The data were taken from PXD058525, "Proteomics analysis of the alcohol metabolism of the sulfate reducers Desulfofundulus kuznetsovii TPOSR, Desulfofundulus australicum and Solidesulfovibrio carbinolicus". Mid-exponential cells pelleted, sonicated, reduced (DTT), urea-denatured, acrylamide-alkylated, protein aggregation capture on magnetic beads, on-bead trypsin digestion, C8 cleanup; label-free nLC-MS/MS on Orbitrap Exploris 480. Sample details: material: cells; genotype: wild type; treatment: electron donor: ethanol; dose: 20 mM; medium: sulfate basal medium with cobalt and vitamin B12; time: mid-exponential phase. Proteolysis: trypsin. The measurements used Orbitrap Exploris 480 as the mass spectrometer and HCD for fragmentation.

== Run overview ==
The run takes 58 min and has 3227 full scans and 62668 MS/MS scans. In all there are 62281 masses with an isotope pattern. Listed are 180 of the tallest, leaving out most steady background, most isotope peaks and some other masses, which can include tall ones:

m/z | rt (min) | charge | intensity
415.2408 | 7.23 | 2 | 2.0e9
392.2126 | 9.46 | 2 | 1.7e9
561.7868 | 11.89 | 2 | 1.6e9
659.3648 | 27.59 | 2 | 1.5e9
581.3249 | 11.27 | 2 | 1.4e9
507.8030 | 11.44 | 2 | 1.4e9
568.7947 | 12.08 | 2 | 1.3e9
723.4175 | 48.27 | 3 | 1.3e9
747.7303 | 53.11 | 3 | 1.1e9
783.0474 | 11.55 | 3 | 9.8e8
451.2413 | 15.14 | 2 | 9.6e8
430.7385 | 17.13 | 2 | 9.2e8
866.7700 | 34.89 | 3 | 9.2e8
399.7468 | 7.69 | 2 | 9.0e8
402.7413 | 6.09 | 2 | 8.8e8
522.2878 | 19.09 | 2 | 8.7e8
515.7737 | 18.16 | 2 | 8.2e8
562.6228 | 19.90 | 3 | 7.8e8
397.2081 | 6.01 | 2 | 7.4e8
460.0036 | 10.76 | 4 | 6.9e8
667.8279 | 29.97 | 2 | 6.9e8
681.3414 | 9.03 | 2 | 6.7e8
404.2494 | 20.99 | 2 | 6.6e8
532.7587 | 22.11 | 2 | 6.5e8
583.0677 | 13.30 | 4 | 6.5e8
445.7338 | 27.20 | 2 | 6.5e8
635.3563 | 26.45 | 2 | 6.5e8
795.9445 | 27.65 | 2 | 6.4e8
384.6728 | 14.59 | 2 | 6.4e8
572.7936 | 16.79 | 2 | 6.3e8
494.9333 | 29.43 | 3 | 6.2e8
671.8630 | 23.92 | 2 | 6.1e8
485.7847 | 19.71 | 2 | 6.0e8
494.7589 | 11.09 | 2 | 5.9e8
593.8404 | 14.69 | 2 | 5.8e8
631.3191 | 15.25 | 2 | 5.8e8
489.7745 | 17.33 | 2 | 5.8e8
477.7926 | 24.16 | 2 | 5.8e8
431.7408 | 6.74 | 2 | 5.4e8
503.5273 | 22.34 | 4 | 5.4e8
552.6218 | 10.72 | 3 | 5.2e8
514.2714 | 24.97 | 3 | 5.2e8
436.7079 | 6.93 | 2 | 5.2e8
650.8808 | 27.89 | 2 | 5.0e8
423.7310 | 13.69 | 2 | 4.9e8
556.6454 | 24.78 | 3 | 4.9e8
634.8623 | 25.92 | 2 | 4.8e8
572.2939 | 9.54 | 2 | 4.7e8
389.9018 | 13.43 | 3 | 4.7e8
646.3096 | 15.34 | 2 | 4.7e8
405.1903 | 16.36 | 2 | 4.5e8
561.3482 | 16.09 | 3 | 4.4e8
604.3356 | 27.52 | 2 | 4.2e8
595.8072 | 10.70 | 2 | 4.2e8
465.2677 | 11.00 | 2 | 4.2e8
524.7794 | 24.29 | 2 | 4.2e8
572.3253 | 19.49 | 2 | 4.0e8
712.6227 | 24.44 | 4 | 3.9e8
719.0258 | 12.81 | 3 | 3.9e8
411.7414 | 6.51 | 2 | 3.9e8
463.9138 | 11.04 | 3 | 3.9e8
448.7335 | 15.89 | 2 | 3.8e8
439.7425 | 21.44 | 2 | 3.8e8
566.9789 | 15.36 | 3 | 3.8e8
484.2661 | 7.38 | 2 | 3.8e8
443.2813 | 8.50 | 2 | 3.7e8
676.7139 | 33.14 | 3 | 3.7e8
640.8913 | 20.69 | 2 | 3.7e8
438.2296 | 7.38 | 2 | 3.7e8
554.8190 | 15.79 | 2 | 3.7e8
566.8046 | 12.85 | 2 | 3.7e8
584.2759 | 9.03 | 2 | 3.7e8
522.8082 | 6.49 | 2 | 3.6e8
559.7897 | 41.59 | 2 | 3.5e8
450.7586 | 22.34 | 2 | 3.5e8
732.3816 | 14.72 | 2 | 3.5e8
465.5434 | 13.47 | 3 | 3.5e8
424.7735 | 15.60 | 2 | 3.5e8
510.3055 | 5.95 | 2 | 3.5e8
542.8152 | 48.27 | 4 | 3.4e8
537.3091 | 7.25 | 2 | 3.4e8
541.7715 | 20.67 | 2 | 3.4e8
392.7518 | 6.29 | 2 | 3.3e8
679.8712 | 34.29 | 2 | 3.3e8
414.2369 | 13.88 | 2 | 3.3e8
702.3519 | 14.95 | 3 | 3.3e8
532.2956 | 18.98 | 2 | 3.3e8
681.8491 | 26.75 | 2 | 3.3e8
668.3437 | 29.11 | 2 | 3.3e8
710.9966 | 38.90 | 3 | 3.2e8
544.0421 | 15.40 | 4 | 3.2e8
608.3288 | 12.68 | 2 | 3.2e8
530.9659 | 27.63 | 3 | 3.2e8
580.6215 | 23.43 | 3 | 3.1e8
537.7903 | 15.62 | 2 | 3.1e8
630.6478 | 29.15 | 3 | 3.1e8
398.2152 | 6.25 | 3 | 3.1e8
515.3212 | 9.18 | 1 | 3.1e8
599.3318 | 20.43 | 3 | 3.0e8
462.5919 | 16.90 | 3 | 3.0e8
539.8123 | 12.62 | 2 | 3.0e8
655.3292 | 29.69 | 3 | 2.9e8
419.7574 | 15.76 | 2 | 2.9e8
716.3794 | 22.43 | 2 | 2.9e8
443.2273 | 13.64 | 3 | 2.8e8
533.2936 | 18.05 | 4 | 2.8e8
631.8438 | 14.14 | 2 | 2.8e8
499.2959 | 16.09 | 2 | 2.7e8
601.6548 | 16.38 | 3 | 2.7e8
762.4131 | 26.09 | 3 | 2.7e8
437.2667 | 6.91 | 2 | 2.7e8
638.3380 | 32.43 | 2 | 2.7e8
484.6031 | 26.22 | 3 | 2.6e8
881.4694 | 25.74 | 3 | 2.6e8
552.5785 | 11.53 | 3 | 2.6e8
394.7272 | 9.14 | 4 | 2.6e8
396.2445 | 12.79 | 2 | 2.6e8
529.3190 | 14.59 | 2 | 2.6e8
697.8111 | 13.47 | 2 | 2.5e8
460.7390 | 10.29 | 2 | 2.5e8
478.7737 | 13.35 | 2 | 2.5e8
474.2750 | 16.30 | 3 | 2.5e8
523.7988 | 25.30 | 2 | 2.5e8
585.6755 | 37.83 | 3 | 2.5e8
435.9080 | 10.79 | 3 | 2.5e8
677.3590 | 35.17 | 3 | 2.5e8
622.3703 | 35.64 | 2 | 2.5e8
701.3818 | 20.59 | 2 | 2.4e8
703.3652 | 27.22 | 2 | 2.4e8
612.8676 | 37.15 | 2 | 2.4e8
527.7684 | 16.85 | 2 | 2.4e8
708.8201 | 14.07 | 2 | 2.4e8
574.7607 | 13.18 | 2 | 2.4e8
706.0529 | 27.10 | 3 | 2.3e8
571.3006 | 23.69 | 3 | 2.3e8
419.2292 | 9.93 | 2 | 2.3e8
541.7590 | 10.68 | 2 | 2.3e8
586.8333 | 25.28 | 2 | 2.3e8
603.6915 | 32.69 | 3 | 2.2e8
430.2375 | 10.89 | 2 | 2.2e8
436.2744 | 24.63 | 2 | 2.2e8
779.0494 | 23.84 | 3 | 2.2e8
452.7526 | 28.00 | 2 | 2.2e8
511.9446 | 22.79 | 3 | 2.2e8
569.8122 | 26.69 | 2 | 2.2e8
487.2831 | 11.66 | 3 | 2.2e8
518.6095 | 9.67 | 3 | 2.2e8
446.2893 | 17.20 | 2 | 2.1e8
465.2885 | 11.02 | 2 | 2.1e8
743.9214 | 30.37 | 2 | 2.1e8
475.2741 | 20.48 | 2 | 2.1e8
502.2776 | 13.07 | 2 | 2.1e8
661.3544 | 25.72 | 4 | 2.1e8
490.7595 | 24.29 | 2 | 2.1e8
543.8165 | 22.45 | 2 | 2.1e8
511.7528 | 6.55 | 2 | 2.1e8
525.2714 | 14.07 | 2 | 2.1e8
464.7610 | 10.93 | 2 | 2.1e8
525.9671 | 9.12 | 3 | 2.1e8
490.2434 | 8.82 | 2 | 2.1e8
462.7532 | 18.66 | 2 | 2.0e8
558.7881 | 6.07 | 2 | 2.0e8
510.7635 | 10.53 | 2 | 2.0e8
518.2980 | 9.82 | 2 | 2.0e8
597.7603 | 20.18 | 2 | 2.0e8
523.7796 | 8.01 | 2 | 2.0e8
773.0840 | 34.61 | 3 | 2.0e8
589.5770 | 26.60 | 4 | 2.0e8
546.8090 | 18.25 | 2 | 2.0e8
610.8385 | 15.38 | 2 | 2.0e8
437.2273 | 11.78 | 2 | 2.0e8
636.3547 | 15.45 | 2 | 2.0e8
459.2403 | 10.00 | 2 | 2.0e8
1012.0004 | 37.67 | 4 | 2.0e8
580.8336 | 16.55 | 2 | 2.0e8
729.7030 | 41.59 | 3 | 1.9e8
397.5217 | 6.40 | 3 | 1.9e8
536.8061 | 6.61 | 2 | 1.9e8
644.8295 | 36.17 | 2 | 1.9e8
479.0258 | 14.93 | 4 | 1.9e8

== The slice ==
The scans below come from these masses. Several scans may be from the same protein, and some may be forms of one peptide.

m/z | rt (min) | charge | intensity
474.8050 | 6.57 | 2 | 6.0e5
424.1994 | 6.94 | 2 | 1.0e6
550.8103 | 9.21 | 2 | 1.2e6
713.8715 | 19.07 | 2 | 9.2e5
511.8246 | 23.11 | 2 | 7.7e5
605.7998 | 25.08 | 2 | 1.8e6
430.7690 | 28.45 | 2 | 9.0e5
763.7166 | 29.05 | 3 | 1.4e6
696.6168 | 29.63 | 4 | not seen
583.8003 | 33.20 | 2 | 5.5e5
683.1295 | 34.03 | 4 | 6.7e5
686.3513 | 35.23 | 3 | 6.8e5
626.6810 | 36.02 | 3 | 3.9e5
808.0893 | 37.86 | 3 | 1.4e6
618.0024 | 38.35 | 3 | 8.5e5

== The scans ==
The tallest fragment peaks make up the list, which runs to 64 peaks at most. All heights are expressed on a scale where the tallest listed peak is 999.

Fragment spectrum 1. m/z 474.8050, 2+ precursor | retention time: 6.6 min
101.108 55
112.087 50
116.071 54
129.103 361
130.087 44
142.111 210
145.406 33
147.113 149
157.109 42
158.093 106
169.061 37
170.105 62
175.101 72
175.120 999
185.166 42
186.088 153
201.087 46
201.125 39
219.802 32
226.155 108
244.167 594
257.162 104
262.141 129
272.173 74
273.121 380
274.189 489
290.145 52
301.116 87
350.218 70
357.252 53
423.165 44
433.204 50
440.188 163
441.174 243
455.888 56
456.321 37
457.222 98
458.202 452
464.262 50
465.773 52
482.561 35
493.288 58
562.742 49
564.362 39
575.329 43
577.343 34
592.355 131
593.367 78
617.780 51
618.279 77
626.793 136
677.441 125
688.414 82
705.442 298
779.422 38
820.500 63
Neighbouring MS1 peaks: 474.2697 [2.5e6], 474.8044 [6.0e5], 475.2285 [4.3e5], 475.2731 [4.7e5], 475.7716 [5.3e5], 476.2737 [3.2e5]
Ion assignments: 101.108 -> a1, 129.103 -> y1-H2O, 130.087 -> y1-NH3, 147.113 -> y1, 226.155 -> y2-H2O, 244.167 -> y2, 350.218 -> internal-LHV, 357.252 -> y3, 456.321 -> y4, 464.262 -> internal-NLHV, 493.288 -> b4, 564.362 -> a5, 575.329 -> b5-NH3, 592.355 -> b5, 593.367 -> y5, 688.414 -> b6-NH3, 705.442 -> b6, 820.500 -> y7
Putative peptide: KNLHVIPK 0.99

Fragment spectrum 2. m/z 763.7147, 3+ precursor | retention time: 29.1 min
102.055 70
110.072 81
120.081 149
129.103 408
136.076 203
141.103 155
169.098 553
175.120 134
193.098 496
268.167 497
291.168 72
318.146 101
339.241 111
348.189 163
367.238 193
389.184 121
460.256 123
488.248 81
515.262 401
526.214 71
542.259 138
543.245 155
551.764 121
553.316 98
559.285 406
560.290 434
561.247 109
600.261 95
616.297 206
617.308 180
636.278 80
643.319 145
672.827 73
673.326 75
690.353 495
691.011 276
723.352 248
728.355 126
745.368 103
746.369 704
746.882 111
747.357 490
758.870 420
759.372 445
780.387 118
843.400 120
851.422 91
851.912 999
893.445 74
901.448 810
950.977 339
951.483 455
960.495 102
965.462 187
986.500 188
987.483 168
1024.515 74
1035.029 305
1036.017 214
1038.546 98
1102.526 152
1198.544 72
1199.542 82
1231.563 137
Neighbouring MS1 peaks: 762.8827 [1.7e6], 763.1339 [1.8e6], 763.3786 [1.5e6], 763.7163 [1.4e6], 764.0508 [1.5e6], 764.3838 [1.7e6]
Ion assignments: 102.055 -> imm(E), 110.072 -> imm(H), 136.076 -> imm(Y), 141.103 -> internal-PA-CO, 169.098 -> internal-PA, 175.120 -> y1, 193.098 -> a2, 268.167 -> internal-PAV, 318.146 -> b3, 367.238 -> internal-PAVV, 389.184 -> b4, 515.262 -> y4, 543.245 -> y9-NH3++, 551.764 -> y9++, 553.316 -> internal-PAVVW, 643.319 -> y5, 672.827 -> y11++, 673.326 -> y11++ 13C, 690.353 -> y18+++, 723.352 -> y12++, 758.870 -> y13++, 759.372 -> y13++ 13C, 780.387 -> y6, 843.400 -> y14-NH3++, 851.422 -> y7, 851.912 -> y14++, 901.448 -> y15++, 950.977 -> y16++, 951.483 -> y16++ 13C, 965.462 -> y8, 986.500 -> y17++, 1035.029 -> y18++, 1102.526 -> y9, 1231.563 -> y10
Putative peptide: GYPAVVWATLEHNAHQPNER 0.99

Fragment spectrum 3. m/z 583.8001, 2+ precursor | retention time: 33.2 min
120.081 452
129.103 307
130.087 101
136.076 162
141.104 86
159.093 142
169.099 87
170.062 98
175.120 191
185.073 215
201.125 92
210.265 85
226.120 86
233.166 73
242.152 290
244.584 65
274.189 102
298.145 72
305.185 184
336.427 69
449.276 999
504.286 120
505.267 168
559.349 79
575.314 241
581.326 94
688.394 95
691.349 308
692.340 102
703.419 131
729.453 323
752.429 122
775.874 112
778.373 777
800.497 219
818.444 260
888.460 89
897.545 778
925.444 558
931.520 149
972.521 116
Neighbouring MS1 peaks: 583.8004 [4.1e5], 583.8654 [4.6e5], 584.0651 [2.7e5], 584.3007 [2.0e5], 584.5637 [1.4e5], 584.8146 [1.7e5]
Ion assignments: 120.081 -> imm(F), 129.103 -> y1-H2O, 130.087 -> y1-NH3, 159.093 -> imm(W), 201.125 -> y2-NH3, 242.152 -> b3, 305.185 -> y3, 505.267 -> y5, 691.349 -> y6, 778.373 -> y7, 925.444 -> y8
Putative peptide: AGLFSWAESAK 0.99

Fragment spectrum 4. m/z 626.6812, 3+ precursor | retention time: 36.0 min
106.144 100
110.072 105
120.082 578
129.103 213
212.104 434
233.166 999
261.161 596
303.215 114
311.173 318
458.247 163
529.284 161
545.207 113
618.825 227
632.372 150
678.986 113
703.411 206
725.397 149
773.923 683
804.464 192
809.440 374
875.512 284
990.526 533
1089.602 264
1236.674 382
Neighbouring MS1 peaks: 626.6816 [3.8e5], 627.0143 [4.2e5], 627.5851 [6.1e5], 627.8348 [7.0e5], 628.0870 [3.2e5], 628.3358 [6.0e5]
Ion assignments: 120.082 -> imm(F), 129.103 -> y1-H2O, 212.104 -> internal-PN, 233.166 -> a2, 261.161 -> b2, 303.215 -> y2, 311.173 -> internal-PNV, 618.825 -> y11++, 632.372 -> y5, 703.411 -> y6, 725.397 -> y13++, 773.923 -> y14++, 804.464 -> y7, 809.440 -> y15++, 875.512 -> y8, 990.526 -> y9, 1089.602 -> y10, 1236.674 -> y11
Putative peptide: LFAPNVFVDATATLDRK 0.99

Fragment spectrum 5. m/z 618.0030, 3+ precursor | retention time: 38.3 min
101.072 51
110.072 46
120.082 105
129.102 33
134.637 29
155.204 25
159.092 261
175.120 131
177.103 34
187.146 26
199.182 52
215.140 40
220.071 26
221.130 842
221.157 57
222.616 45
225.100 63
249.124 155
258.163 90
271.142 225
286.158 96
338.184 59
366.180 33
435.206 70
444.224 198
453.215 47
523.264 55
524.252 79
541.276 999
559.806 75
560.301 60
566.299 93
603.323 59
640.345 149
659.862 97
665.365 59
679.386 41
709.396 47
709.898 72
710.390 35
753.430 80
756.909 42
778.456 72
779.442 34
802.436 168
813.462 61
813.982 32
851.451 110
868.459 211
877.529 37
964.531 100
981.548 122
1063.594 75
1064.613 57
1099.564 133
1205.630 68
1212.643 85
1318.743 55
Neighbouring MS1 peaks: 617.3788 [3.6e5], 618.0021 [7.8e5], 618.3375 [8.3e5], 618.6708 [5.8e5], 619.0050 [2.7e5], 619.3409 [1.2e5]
Ion assignments: 110.072 -> imm(H), 120.082 -> imm(F), 159.092 -> imm(W), 175.120 -> y1, 221.130 -> a2, 222.616 -> y4++, 225.100 -> internal-SH, 249.124 -> b2, 258.163 -> internal-WV-CO, 271.142 -> y5++, 286.158 -> internal-WV, 338.184 -> internal-ISH, 366.180 -> internal-HLD, 435.206 -> b3, 444.224 -> y4, 453.215 -> internal-SHLD, 523.264 -> y5-H2O, 524.252 -> y5-NH3, 541.276 -> y5, 559.806 -> y10++, 603.323 -> y11++, 640.345 -> y6, 659.862 -> y12++, 709.396 -> y13++, 709.898 -> y13++ 13C, 753.430 -> y7, 802.436 -> y14++, 868.459 -> y8, 981.548 -> y9, 1099.564 -> b9, 1205.630 -> y11, 1212.643 -> b10
Putative peptide: TFWVISHLDIVPPGDR 0.99

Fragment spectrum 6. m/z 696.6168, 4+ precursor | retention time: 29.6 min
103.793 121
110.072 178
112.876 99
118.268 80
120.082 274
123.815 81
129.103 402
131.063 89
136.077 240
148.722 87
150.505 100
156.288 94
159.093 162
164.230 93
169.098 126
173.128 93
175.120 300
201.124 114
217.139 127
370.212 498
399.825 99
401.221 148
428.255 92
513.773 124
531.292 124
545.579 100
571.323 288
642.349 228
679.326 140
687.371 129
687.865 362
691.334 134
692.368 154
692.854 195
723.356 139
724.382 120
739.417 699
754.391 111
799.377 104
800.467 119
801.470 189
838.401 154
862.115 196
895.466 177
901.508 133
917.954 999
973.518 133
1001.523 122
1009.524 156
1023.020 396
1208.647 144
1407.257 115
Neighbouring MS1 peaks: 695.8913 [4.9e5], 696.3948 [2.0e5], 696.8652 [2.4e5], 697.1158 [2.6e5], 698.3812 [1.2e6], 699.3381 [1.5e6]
Ion assignments: 110.072 -> imm(H), 120.082 -> imm(F), 159.093 -> imm(W), 169.098 -> internal-PA, 173.128 -> a2, 175.120 -> y1, 201.124 -> b2, 370.212 -> y7++, 401.221 -> y3, 571.323 -> y5, 642.349 -> y6, 691.334 -> b6-H2O, 692.368 -> y19+++, 739.417 -> y7, 838.401 -> b7, 895.466 -> y24+++, 917.954 -> b16++, 973.518 -> y18++, 1023.020 -> b18++
Putative peptide: VTWNAHEPEVFRPVDGPLPAGLPER 0.90

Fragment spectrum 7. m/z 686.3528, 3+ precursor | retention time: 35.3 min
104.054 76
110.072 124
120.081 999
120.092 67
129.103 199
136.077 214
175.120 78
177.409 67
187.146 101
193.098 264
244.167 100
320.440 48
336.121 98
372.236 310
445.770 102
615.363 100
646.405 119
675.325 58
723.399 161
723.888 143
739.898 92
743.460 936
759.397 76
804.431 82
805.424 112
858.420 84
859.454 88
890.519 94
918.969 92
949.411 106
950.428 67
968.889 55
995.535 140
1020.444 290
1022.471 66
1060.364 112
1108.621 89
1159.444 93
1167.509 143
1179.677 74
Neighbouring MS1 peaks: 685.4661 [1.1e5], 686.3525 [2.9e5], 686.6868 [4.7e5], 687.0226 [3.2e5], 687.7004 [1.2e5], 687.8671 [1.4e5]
Ion assignments: 110.072 -> imm(H), 120.081 -> imm(F), 129.103 -> y1-H2O, 136.077 -> imm(Y), 193.098 -> a2, 244.167 -> y2, 336.121 -> b3, 372.236 -> y6++, 445.770 -> y7++, 646.405 -> y5, 723.399 -> y12++, 743.460 -> y6, 890.519 -> y7, 918.969 -> y15++, 949.411 -> b8, 1020.444 -> b9, 1108.621 -> y9, 1167.509 -> b10, 1179.677 -> y10
Putative peptide: GYDLYHEAAFFPFRVPK 0.99

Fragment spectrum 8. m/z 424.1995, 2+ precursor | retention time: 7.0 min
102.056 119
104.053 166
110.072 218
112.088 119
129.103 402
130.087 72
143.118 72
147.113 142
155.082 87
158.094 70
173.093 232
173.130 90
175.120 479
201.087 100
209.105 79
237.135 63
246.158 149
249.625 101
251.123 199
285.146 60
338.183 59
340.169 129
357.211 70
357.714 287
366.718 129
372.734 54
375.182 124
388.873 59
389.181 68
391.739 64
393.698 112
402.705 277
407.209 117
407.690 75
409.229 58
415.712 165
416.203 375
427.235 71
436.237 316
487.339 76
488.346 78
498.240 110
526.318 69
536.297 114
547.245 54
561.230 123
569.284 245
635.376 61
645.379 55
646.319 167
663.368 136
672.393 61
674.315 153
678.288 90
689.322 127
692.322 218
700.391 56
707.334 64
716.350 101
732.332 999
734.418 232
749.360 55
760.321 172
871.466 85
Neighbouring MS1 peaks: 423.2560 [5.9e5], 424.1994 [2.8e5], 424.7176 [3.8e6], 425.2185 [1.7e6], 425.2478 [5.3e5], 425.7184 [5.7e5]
Ion assignments: 104.053 -> imm(M), 110.072 -> imm(H), 112.088 -> imm(R-NH3), 158.094 -> y1-NH3, 175.120 -> y1, 246.158 -> y2, 249.625 -> y4++, 251.123 -> a2, 285.146 -> y5++, 498.240 -> y4, 569.284 -> y5, 716.350 -> y6
Putative peptide: MFAHDAR 0.95

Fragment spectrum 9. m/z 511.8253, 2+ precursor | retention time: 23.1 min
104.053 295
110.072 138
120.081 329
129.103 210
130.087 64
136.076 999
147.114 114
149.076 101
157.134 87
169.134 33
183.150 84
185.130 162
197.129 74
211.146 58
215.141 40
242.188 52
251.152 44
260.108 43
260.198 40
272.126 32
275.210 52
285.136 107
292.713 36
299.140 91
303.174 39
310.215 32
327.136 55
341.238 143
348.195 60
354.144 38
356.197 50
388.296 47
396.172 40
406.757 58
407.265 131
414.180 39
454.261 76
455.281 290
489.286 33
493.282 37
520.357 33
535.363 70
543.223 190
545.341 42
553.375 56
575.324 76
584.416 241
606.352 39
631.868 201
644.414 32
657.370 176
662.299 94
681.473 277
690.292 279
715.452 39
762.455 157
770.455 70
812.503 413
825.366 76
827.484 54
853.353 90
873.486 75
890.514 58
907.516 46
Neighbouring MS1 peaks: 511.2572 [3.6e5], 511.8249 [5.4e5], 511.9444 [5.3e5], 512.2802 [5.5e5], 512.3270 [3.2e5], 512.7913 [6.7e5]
Ion assignments: 183.150 -> a2, 211.146 -> b2, 406.757 -> y8++, 455.281 -> y9++, 545.341 -> y5, 644.414 -> y6, 715.452 -> y7, 812.503 -> y8
Putative peptide: LPPAVGLTVR 0.90
Apparently also in the isolation window: HFEEFYPPVIKK [z=3] - 147.114 -> y1, 275.210 -> y2, 285.136 -> b2, 388.296 -> y3, 414.180 -> b3, 543.223 -> b4, 584.416 -> y5, 681.473 -> y6, 690.292 -> b5, 853.353 -> b6

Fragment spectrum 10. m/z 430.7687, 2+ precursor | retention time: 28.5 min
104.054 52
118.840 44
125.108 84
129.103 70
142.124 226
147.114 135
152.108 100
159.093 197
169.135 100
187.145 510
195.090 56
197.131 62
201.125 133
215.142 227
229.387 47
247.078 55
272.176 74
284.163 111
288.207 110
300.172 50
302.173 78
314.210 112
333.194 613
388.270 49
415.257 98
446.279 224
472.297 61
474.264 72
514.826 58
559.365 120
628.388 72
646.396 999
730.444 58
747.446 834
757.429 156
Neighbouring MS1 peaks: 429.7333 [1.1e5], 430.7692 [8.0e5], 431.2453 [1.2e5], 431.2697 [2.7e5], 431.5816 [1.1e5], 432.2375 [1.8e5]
Ion assignments: 129.103 -> y1-H2O, 147.114 -> y1, 159.093 -> imm(W), 187.145 -> a2, 197.131 -> b2-H2O, 201.125 -> internal-SL, 215.142 -> b2, 272.176 -> internal-LW-CO, 284.163 -> b3-H2O, 300.172 -> internal-LW, 302.173 -> b3, 314.210 -> internal-SLL, 333.194 -> y2, 415.257 -> b4, 446.279 -> y3, 559.365 -> y4, 628.388 -> y5-H2O, 646.396 -> y5, 747.446 -> y6
Putative peptide: LTSLLWK 0.99

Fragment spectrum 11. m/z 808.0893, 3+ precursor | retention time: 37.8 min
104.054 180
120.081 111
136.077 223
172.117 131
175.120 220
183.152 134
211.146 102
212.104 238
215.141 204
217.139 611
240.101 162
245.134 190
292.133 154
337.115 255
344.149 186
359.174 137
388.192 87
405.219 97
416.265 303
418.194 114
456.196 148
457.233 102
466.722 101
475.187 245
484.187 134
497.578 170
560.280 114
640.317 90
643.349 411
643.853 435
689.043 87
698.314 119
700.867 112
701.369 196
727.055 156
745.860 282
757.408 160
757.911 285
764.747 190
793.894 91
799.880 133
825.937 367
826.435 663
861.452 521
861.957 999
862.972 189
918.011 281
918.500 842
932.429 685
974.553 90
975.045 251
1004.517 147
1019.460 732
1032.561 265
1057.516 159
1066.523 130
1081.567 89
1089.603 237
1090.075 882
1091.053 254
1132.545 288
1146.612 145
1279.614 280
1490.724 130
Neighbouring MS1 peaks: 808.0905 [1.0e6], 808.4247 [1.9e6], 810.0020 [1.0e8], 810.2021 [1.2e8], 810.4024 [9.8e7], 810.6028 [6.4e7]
Ion assignments: 104.054 -> imm(M), 175.120 -> y1, 217.139 -> a2, 245.134 -> b2, 344.149 -> internal-LDD, 416.265 -> y3, 457.233 -> internal-LDDL, 475.187 -> b4, 560.280 -> b10-H2O++, 643.349 -> y11++, 643.853 -> y11++ 13C, 700.867 -> y12++, 701.369 -> b6, 757.408 -> y13++, 757.911 -> y13++ 13C, 825.937 -> y14++, 826.435 -> y14++ 13C, 861.452 -> y15++, 861.957 -> y15++ 13C, 918.011 -> y16++, 974.553 -> y17++, 1004.517 -> b9-H2O
Putative peptide: MLDDLLAHIDGEREAVIDLQR 0.90

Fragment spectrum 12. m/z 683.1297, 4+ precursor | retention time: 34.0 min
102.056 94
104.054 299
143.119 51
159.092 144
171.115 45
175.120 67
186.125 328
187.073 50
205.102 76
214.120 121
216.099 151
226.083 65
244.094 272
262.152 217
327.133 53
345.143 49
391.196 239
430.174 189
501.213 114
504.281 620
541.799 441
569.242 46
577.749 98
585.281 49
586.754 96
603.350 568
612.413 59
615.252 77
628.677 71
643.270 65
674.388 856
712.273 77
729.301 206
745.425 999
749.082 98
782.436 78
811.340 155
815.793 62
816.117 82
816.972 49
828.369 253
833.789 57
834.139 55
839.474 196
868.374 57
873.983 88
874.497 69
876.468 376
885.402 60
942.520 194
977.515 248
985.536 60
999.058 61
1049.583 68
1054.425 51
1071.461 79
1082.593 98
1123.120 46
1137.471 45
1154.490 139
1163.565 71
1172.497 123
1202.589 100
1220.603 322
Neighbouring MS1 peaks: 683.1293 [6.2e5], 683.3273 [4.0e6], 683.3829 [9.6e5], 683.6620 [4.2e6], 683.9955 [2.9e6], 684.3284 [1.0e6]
Ion assignments: 102.056 -> imm(E), 175.120 -> y1, 186.125 -> a2, 214.120 -> b2, 628.677 -> y16+++, 749.082 -> y19+++, 815.793 -> y21+++, 839.474 -> y22+++, 873.983 -> y15++, 942.520 -> y16++, 999.058 -> y17++, 1049.583 -> y18++, 1123.120 -> y19++
Putative peptide: NVATVFTIHDLSLITLPERHPAER 0.90
Apparently also in the isolation window: NEWANNVGGETMAAVIESR [z=3] - 244.094 -> b2, 262.152 -> y2, 391.196 -> y3, 430.174 -> b3, 501.213 -> b4, 504.281 -> y4, 603.350 -> y5, 674.388 -> y6, 729.301 -> b6, 745.425 -> y7, 828.369 -> b7, 876.468 -> y8, 977.515 -> y9, 1071.461 -> b10, 1220.603 -> y12

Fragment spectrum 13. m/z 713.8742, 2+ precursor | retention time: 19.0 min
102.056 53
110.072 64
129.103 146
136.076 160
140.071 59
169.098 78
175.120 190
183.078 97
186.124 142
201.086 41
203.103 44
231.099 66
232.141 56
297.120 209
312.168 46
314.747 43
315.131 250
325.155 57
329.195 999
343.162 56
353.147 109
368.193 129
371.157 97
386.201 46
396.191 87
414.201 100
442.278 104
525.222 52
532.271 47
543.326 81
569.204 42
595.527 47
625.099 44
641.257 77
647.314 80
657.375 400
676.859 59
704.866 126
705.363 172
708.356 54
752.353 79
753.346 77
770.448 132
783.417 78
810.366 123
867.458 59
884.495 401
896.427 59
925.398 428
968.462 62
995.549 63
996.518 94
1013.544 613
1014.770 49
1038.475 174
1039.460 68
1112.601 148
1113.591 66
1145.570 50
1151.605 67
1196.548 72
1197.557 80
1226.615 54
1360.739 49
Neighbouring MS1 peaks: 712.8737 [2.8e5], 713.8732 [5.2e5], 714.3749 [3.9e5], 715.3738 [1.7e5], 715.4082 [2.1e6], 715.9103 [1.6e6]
Ion assignments: 102.056 -> a1, 175.120 -> y1, 183.078 -> b2-H2O, 201.086 -> b2, 232.141 -> y2, 297.120 -> b3-H2O, 312.168 -> y3-NH3, 315.131 -> b3, 329.195 -> y3, 343.162 -> internal-NVE, 386.201 -> a4, 396.191 -> b4-H2O, 414.201 -> b4, 442.278 -> y4, 543.326 -> y5, 657.375 -> y6, 704.866 -> prec-H2O++, 705.363 -> prec-NH3++, 752.353 -> b7-H2O, 753.346 -> b7-NH3, 770.448 -> y7, 867.458 -> y8-NH3, 884.495 -> y8, 996.518 -> y9-NH3, 1013.544 -> y9, 1112.601 -> y10
Putative peptide: EANVENINTIPGR 0.99
Apparently also in the isolation window: ETGTIDYDEVER [z=2] - 231.099 -> b2, 532.271 -> y4, 810.366 -> y6, 925.398 -> y7, 1038.475 -> y8, 1196.548 -> y10

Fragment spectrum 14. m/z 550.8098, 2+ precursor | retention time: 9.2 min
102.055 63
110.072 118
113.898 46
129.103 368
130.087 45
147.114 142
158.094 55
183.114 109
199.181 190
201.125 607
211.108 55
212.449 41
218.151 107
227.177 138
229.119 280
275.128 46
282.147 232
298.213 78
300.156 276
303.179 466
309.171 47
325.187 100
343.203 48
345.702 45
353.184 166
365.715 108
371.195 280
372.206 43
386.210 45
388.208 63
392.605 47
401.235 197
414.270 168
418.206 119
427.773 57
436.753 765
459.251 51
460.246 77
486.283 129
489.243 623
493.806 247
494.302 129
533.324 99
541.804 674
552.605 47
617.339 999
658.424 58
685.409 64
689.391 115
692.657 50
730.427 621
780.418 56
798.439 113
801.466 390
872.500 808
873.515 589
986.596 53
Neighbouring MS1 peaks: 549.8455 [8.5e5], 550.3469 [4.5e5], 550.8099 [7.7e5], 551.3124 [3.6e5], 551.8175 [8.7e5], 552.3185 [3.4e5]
Ion assignments: 102.055 -> a1, 158.094 -> y1-NH3, 201.125 -> a2, 211.108 -> b2-H2O, 229.119 -> b2, 282.147 -> b3-H2O, 300.156 -> b3, 303.179 -> y3, 309.171 -> y6++, 353.184 -> b4-H2O, 365.715 -> y7++, 371.195 -> b4, 401.235 -> y8++, 418.206 -> y4, 436.753 -> y9++, 486.283 -> y10++, 489.243 -> y5, 541.804 -> prec-H2O++, 617.339 -> y6, 730.427 -> y7, 798.439 -> b8, 801.466 -> y8, 872.500 -> y9
Putative peptide: EVAALKADAGR 0.99

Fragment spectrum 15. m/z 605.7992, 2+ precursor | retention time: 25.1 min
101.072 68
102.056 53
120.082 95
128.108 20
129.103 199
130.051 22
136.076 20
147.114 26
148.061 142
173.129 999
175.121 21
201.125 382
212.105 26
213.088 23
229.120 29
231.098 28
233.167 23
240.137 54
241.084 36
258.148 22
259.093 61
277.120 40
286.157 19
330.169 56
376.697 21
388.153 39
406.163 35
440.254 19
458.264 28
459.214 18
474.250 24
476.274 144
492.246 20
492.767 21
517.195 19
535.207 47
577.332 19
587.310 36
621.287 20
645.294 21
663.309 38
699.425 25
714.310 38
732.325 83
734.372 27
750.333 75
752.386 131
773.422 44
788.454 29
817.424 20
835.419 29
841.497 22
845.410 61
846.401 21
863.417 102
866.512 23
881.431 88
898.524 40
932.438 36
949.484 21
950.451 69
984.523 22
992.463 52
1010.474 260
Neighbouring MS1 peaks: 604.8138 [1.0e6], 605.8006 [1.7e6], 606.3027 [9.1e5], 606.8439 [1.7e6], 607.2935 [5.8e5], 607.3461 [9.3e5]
Ion assignments: 102.056 -> imm(E), 120.082 -> imm(F), 130.051 -> y1-H2O, 148.061 -> y1, 173.129 -> a2, 201.125 -> b2, 229.120 -> internal-VE, 231.098 -> internal-EE-CO, 240.137 -> internal-EK-H2O, 241.084 -> internal-EE-H2O, 258.148 -> internal-EK, 259.093 -> internal-EE, 277.120 -> internal-EF, 330.169 -> b3, 376.697 -> y6++, 388.153 -> internal-EEF-H2O, 406.163 -> internal-EEF, 458.264 -> y4-H2O, 459.214 -> b4, 476.274 -> y4, 492.246 -> internal-FEKS, 535.207 -> internal-EEFE, 587.310 -> y5-H2O, 734.372 -> y6-H2O, 752.386 -> y6, 835.419 -> a7, 845.410 -> b7-H2O, 863.417 -> b7, 881.431 -> y7, 932.438 -> b8-H2O, 950.451 -> b8, 992.463 -> y8-H2O, 1010.474 -> y8
Putative peptide: TVEEFEKSLE 0.99

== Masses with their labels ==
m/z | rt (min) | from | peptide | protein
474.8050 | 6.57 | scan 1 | KNLHVIPK | Glycosyltransferase family 1 protein (A0A4P6HPE0)
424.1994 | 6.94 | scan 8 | MFAHDAR | PIG-L family deacetylase (A0A4P6I0W2)
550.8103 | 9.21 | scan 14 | EVAALKADAGR | PIG-L family deacetylase (A0A4P6I0W2)
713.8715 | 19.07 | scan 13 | EANVENINTIPGR | Diaminopimelate aminotransferase (A0A4P6HRI5)
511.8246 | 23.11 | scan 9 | LPPAVGLTVR | Glycosyltransferase family 1 protein (A0A4P6HPE0)
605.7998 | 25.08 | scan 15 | TVEEFEKSLE | Glycosyltransferase family 1 protein (A0A4P6HPE0)
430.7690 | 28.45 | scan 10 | LTSLLWK | Glycosyltransferase family 1 protein (A0A4P6HPE0)
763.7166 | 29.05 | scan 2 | GYPAVVWATLEHNAHQPNER | Diaminopimelate aminotransferase (A0A4P6HRI5)
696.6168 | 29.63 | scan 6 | VTWNAHEPEVFRPVDGPLPAGLPER | Glycosyltransferase family 1 protein (A0A4P6HPE0)
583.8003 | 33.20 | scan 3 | AGLFSWAESAK | Glycosyltransferase family 1 protein (A0A4P6HPE0)
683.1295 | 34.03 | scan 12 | NVATVFTIHDLSLITLPERHPAER | Glycosyltransferase family 1 protein (A0A4P6HPE0)
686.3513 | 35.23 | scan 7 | GYDLYHEAAFFPFRVPK | Glycosyltransferase family 1 protein (A0A4P6HPE0)
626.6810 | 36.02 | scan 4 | LFAPNVFVDATATLDRK | PIG-L family deacetylase (A0A4P6I0W2)
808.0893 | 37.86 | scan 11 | MLDDLLAHIDGEREAVIDLQR | Diaminopimelate aminotransferase (A0A4P6HRI5)
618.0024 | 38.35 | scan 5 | TFWVISHLDIVPPGDR | Diaminopimelate aminotransferase (A0A4P6HRI5)

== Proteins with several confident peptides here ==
- Scans 1, 3, 6, 7, 9, 10, 12 and 15: 8 peptides of Glycosyltransferase family 1 protein (C3Y92_18715, A0A4P6HPE0, Solidesulfovibrio carbinolicus). These scans cover residues 66-82, 99-139, 181-205, 217-224, 350-360 and 362-371 of its 371 residues.
- Scans 2, 5, 11 and 13: 4 peptides of Diaminopimelate aminotransferase (C3Y92_12020, A0A4P6HRI5, Solidesulfovibrio carbinolicus). These scans cover residues 1-21, 87-102, 266-278 and 369-388 of its 407 residues.
- Scans 4, 8 and 14: 3 peptides of PIG-L family deacetylase (C3Y92_09200, A0A4P6I0W2, Solidesulfovibrio carbinolicus). These scans cover residues 1-7, 64-74 and 172-188 of its 239 residues.